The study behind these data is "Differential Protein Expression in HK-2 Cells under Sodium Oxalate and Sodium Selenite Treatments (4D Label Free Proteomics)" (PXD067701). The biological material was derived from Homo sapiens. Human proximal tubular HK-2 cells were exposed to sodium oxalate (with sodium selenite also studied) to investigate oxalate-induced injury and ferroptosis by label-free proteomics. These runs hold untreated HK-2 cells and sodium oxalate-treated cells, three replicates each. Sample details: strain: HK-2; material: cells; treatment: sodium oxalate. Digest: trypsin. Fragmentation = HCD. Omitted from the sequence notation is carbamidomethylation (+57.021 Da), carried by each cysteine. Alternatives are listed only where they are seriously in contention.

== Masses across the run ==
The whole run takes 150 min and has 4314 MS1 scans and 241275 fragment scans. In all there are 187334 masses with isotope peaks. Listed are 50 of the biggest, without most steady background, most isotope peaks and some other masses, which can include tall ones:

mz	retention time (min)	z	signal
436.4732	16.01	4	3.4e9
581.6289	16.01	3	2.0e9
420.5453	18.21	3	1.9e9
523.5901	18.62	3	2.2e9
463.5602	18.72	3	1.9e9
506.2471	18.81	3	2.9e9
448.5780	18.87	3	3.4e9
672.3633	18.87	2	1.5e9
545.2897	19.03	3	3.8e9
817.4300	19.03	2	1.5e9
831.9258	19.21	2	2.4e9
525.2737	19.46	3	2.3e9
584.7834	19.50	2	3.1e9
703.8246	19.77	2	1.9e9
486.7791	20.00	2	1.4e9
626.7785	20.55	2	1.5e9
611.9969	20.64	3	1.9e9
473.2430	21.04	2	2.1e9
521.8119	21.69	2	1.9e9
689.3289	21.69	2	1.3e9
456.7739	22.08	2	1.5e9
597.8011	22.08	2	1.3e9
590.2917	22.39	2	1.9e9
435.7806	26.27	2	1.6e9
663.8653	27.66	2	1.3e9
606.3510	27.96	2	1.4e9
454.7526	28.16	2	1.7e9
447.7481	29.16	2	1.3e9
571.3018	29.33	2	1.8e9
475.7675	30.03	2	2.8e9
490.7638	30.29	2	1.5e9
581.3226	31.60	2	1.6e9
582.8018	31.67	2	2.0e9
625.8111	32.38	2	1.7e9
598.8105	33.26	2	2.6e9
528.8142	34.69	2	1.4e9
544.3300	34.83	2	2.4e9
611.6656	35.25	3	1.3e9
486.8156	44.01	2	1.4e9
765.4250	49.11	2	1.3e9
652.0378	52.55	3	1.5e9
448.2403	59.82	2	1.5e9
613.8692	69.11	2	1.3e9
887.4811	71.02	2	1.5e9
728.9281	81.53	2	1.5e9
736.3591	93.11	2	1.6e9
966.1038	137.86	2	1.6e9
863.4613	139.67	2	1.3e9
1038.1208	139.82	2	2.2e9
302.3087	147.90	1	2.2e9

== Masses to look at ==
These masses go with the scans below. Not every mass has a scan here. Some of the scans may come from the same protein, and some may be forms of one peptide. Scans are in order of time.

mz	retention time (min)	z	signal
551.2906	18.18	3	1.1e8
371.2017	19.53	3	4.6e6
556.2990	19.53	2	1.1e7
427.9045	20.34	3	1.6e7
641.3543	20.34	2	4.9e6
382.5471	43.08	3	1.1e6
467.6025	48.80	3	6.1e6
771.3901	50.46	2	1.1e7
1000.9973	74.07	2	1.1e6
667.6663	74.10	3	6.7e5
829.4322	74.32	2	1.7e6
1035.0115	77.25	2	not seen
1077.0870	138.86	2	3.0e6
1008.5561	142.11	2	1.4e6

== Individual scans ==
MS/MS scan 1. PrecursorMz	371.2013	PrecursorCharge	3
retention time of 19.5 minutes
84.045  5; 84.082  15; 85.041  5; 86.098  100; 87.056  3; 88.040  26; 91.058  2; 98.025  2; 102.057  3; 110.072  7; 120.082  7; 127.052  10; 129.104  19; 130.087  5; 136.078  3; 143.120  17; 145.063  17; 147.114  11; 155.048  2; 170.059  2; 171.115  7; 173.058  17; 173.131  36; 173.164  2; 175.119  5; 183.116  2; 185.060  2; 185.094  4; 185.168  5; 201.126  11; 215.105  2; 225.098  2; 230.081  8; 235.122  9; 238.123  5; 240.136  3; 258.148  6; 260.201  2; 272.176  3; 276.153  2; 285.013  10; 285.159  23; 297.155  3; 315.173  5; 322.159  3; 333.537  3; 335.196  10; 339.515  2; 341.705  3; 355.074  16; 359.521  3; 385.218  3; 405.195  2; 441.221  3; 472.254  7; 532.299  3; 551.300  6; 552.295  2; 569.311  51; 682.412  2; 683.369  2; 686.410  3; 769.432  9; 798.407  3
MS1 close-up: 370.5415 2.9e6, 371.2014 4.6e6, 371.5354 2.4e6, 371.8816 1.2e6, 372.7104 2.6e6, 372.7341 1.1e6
Proposed sequence: DGGLSIPHSTK (confident, 99%)
From: Large ribosomal subunit protein uL18 (RPL5, P46777)
Fragment assignments: y(1) at 147.114 | y(3) at 335.196 | y(4) at 472.254 | y(5) at 569.311 | y(5)++ at 285.159 | y(6)++ at 341.705 | y(7) at 769.432 | y(7)++ at 385.218 | b(2) at 173.058 | b(3) at 230.081 | y(1)-H2O at 129.104 | y(1)-NH3 at 130.087 | y(5)-H2O at 551.300 | y(5)-H2O++ at 276.153 | b(2)-H2O at 155.048 | a(1) at 88.040 | a(2) at 145.063 | int. GL-CO at 143.120 | int. GL at 171.115 | int. LS-CO at 173.131 | int. LS-H2O at 183.116 | int. LS at 201.126 | int. PH at 235.122 | int. GLS-H2O at 240.136 | int. GLS at 258.148 | int. GGLS at 315.173 | imm. K-NH3 at 84.082 | imm. L/I at 86.098 | imm. H at 110.072

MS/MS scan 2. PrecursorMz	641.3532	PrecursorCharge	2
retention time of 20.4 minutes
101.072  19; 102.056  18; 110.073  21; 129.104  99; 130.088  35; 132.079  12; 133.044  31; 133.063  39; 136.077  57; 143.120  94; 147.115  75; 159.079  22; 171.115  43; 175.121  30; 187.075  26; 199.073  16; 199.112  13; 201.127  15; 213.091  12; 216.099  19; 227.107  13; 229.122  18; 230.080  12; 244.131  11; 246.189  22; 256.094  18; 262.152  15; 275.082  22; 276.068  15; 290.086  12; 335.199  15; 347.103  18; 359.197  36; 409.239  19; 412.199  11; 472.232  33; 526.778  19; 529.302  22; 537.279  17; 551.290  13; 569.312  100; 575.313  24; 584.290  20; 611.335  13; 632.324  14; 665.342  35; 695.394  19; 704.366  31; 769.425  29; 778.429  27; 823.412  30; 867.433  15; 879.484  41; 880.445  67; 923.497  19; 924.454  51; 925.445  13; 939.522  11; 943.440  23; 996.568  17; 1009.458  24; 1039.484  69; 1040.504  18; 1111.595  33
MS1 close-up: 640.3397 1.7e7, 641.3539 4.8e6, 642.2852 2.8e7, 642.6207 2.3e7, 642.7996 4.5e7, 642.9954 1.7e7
Against scan 1, the neutral mass is about 170.11 Da heavier. Shared peaks include scan 1's y(1), y(3), y(5) and y(7).
Proposed sequence: AVDGGLSIPHSTK (confident, 99%)
From: Large ribosomal subunit protein uL18 (RPL5, P46777)
Fragment assignments: y(1) at 147.115 | y(3) at 335.199 | y(5) at 569.312 | y(7) at 769.425 | y(9) at 939.522 | y(10) at 996.568 | y(11) at 1111.595 | b(2) at 171.115 | y(1)-H2O at 129.104 | y(1)-NH3 at 130.088 | y(5)-H2O at 551.290 | b(8)-H2O at 695.394 | a(2) at 143.120 | int. DGG at 230.080 | imm. H at 110.073

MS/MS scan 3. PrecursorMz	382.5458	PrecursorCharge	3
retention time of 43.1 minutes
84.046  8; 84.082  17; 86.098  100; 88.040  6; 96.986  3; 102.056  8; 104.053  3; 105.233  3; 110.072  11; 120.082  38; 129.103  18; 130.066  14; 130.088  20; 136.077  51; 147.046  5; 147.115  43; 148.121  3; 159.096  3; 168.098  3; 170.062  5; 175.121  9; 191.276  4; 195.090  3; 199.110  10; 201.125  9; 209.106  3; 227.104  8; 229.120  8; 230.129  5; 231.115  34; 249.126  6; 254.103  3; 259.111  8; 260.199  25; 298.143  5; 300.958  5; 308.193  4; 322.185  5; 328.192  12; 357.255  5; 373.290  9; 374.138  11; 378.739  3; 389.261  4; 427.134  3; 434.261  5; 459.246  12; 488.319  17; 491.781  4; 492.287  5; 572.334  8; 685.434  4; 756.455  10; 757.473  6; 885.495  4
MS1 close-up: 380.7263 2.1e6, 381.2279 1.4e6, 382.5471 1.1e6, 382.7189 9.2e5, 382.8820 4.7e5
Proposed sequence: YPEALLHFR (probable, 85%) or another sequence or form (unlikely, 15%)
From: Legumain (LGMN, Q99538)
Fragment assignments: y(1) at 175.121 | y(2) at 322.185 | y(3) at 459.246 | y(3)++ at 230.129 | y(4) at 572.334 | y(6) at 756.455 | y(6)++ at 378.739 | y(7) at 885.495 | y(8)++ at 491.781 | int. PE-CO at 199.110 | int. PE at 227.104 | int. PEA at 298.143 | imm. E-H2O at 84.046 | imm. L/I at 86.098 | imm. E at 102.056 | imm. H at 110.072 | imm. F at 120.082 | imm. Y at 136.077

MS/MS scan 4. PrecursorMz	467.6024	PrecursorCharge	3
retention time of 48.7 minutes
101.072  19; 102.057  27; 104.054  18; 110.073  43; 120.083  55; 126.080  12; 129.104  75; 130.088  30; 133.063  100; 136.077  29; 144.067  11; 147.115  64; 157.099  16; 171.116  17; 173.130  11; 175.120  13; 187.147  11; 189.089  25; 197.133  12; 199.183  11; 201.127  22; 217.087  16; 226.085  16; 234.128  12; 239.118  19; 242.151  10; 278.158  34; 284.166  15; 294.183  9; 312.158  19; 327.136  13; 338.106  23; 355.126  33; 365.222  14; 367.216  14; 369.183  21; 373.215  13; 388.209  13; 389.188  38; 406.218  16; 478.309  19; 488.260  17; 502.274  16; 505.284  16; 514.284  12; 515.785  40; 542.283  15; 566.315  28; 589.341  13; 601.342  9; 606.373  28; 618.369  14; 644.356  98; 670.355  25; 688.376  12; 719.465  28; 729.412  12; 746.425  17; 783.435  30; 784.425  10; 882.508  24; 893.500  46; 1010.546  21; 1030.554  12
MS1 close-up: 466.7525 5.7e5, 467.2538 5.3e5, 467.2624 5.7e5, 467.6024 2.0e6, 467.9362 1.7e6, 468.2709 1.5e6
Proposed sequence: IGVTHFQLVQMK (confident, 99%)
From: Golgi apparatus protein 1 (GLG1, Q92896)
Fragment assignments: y(1) at 147.115 | y(2) at 278.158 | y(3) at 406.218 | y(4) at 505.284 | y(5) at 618.369 | y(6) at 746.425 | y(7) at 893.500 | y(8) at 1030.554 | y(8)++ at 515.785 | y(9)++ at 566.315 | y(11)++ at 644.356 | b(2) at 171.116 | b(7) at 783.435 | y(1)-H2O at 129.104 | y(1)-NH3 at 130.088 | y(3)-H2O at 388.209 | y(3)-NH3 at 389.188 | y(4)-NH3 at 488.260 | y(5)-NH3 at 601.342 | y(6)-NH3 at 729.412 | imm. Q at 101.072 | imm. M at 104.054 | imm. H at 110.073 | imm. F at 120.083

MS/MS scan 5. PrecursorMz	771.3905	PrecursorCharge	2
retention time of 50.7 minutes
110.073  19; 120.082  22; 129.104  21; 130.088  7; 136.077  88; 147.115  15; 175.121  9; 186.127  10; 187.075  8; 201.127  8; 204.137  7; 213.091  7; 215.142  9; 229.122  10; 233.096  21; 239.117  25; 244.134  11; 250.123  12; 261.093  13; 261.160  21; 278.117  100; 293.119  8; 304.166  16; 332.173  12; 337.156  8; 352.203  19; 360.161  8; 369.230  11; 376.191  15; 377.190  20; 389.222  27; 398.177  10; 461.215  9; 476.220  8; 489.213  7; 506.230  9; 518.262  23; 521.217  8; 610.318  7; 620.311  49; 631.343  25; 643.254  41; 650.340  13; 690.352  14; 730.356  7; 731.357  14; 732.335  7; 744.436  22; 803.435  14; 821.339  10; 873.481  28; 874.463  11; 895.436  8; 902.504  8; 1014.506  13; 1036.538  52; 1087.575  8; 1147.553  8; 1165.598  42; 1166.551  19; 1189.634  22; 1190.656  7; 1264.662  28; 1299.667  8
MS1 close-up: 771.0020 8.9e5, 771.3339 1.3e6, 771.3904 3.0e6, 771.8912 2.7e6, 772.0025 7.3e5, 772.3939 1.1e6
Proposed sequence: DALDLSDINSEPPR (possible, 45%) or another sequence or form (possible, 55%)
From: Membrane-associated tyrosine- and threonine-specific cdc2-inhibitory kinase (PKMYT1, Q99640), if the peptide is right
Fragment assignments: y(1) at 175.121 | y(3) at 369.230 | b(2) at 187.075 | y(3)-NH3 at 352.203

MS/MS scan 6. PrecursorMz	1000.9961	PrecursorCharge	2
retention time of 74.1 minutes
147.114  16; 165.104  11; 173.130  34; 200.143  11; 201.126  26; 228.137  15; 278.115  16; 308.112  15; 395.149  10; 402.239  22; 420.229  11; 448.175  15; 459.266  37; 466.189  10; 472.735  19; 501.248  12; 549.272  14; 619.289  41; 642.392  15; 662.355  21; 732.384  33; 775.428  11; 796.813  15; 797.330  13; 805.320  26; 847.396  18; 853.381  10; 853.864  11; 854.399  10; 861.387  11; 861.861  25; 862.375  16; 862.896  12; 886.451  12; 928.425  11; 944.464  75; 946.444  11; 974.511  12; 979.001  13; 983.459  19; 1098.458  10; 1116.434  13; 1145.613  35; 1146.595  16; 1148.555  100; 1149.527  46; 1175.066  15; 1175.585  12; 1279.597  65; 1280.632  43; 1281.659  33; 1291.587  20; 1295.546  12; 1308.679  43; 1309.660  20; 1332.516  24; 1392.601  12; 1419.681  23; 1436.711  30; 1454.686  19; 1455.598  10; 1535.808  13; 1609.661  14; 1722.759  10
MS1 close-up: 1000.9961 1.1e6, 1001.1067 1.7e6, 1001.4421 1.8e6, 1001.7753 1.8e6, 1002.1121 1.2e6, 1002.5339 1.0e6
Proposed sequence: FCSAVQYGNAQIIECLK (confident, 99%)
From: Golgi apparatus protein 1 (GLG1, Q92896)
Fragment assignments: y(1) at 147.114 | y(3) at 420.229 | y(4) at 549.272 | y(5) at 662.355 | y(6) at 775.428 | y(10) at 1145.613 | y(11) at 1308.679 | y(12) at 1436.711 | y(13) at 1535.808 | b(2) at 308.112 | b(10) at 1098.458 | y(12)-NH3 at 1419.681

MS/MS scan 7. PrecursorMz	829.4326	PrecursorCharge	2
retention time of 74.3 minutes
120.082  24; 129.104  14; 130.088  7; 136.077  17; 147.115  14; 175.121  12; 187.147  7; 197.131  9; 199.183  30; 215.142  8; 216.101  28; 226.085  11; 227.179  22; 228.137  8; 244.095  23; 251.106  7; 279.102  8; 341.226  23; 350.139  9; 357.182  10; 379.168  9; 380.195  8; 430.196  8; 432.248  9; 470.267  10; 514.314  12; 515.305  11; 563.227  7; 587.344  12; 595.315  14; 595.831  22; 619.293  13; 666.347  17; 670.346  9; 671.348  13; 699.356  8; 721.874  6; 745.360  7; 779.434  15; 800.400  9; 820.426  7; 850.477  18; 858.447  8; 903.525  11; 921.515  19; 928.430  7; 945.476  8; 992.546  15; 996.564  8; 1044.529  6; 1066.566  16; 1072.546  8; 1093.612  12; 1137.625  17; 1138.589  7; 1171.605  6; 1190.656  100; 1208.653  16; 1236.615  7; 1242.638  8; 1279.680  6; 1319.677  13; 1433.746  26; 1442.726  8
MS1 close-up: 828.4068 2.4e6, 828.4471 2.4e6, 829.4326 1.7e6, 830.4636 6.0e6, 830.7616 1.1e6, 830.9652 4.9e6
Proposed sequence: TNYAAAYCTGLLLAR (confident, 99%)
From: Large ribosomal subunit protein uL18 (RPL5, P46777)
Fragment assignments: y(1) at 175.121 | y(8) at 903.525 | y(9) at 1066.566 | y(10) at 1137.625 | y(11) at 1208.653 | y(12) at 1279.680 | y(13) at 1442.726 | y(13)++ at 721.874 | b(2) at 216.101 | b(3) at 379.168 | y(11)-H2O at 1190.656 | y(11)-H2O++ at 595.831 | p-H2O++ at 820.426 | imm. Y at 136.077

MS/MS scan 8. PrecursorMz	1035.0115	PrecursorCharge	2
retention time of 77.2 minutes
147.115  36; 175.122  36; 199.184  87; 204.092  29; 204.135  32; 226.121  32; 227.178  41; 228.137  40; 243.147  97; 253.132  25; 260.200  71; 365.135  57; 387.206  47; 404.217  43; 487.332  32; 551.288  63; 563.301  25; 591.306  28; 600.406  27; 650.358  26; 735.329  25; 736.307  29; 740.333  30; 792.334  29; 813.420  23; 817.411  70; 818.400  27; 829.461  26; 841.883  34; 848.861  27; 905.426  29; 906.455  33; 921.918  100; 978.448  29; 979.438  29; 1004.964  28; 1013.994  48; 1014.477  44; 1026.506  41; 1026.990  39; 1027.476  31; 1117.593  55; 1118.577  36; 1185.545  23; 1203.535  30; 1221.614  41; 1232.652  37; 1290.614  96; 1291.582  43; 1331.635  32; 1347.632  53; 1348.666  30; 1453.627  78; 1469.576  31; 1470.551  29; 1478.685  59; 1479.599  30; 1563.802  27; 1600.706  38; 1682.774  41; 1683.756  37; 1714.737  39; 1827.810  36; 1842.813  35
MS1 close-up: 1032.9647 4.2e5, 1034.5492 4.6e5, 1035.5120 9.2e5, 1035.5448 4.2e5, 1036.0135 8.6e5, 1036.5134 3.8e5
Proposed sequence: LICGFMDDCKNDINILK (confident, 99%)
From: Golgi apparatus protein 1 (GLG1, Q92896)
Fragment assignments: y(1) at 147.115 | y(2) at 260.200 | y(4) at 487.332 | y(5) at 600.406 | y(9) at 1117.593 | y(10) at 1232.652 | y(11) at 1347.632 | y(12) at 1478.685 | y(14) at 1682.774 | y(14)++ at 841.883 | y(15) at 1842.813 | y(15)++ at 921.918 | y(16)++ at 978.448 | b(2) at 227.178 | b(3) at 387.206 | b(5) at 591.306 | b(12) at 1469.576 | b(14)++ at 848.861 | a(2) at 199.184 | a(5) at 563.301

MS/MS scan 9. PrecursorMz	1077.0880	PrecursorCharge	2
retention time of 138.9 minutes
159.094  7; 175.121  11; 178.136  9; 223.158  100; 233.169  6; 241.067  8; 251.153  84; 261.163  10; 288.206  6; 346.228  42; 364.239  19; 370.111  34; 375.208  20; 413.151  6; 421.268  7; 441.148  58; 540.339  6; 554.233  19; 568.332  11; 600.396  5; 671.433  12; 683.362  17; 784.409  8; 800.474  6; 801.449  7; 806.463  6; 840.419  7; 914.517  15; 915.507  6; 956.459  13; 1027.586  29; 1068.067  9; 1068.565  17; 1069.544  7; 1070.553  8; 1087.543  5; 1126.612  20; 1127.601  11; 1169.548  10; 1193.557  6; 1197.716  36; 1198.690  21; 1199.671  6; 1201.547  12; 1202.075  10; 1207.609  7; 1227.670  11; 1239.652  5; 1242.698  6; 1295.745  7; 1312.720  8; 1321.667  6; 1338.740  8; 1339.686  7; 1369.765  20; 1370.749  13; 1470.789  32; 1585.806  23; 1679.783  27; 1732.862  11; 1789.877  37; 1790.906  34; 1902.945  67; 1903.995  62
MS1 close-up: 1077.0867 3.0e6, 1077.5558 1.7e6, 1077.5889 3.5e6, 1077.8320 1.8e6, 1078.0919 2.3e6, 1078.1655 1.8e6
Proposed sequence: HILGFDTGDAVLNEAAQILR (confident, 99%)
From: RNA transcription, translation and transport factor protein (RTRAF, Q9Y224)
Fragment assignments: y(1) at 175.121 | y(2) at 288.206 | y(5) at 600.396 | y(6) at 671.433 | y(7) at 800.474 | y(8) at 914.517 | y(9) at 1027.586 | y(11) at 1197.716 | y(12) at 1312.720 | y(13) at 1369.765 | y(14) at 1470.789 | b(2) at 251.153 | b(3) at 364.239 | b(4) at 421.268 | b(5) at 568.332 | b(6) at 683.362 | b(7) at 784.409 | b(9) at 956.459 | b(12) at 1239.652 | b(3)-H2O at 346.228 | a(2) at 223.158 | a(5) at 540.339 | p-H2O++ at 1068.067 | p-NH3++ at 1068.565

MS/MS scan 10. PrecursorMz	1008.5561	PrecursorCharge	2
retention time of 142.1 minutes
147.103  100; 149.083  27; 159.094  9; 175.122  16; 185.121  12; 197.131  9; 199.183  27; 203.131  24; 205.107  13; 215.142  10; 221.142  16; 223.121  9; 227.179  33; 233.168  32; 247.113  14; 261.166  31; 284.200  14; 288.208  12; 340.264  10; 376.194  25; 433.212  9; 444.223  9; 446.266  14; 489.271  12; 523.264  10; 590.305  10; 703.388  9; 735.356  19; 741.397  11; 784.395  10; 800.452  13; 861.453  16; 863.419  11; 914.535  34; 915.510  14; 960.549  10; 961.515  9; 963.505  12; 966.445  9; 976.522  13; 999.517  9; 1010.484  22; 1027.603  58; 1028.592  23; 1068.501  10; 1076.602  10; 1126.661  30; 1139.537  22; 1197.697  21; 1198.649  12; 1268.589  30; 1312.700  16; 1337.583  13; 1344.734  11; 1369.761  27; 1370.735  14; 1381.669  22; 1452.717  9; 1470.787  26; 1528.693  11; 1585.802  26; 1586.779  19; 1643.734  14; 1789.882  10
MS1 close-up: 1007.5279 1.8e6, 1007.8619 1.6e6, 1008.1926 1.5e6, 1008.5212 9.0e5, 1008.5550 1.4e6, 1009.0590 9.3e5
Relative to scan 9, this peptide measures about 137.06 Da lighter. The peaks in common include scan 9's y(1), y(2), y(9), y(11), y(12), y(13) and y(14). Moved by the same mass: that scan's b(3) to 227.179 (b(2) here), b(4) to 284.200 (b(3) here).
Proposed sequence: ILGFDTGDAVLNEAAQILR (confident, 99%)
From: RNA transcription, translation and transport factor protein (RTRAF, Q9Y224)
Fragment assignments: y(1) at 175.122 | y(2) at 288.208 | y(7) at 800.452 | y(9) at 1027.603 | y(10) at 1126.661 | y(11) at 1197.697 | y(12) at 1312.700 | y(13) at 1369.761 | y(14) at 1470.787 | y(15) at 1585.802 | y(17) at 1789.882 | b(2) at 227.179 | b(3) at 284.200 | y(15)-H2O++ at 784.395 | a(2) at 199.183 | p-H2O++ at 999.517 | int. LGFD at 433.212

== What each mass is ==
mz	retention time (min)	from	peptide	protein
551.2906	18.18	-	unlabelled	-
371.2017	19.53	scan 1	DGGLSIPHSTK	RPL5
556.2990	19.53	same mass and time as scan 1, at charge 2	DGGLSIPHSTK	RPL5
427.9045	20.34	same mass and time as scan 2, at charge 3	AVDGGLSIPHSTK	RPL5
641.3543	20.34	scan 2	AVDGGLSIPHSTK	RPL5
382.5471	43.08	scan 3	YPEALLHFR	LGMN
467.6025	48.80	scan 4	IGVTHFQLVQMK	GLG1
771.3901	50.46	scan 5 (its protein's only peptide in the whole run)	DALDLSDINSEPPR (only a guess)	PKMYT1, if the peptide is right (rests on one peptide)
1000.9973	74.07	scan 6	FCSAVQYGNAQIIECLK	GLG1
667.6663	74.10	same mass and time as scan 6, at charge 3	FCSAVQYGNAQIIECLK	GLG1
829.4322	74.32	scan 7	TNYAAAYCTGLLLAR	RPL5
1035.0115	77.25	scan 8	LICGFMDDCKNDINILK	GLG1
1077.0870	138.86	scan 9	HILGFDTGDAVLNEAAQILR	RTRAF
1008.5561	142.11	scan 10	ILGFDTGDAVLNEAAQILR	RTRAF

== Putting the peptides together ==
- Scans 1, 2 and 7: 3 peptides of Large ribosomal subunit protein uL18 (RPL5, P46777). These scans cover residues 93-107 and 166-178 of its 297 residues.
- Scans 4, 6 and 8: 3 peptides of Golgi apparatus protein 1 (GLG1, Q92896). These scans cover residues 233-249, 736-747 and 833-849 of its 1179 residues.
- Scans 9 and 10: 2 peptides of RNA transcription, translation and transport factor protein (RTRAF, Q9Y224). These scans cover residues 186-205 of its 244 residues.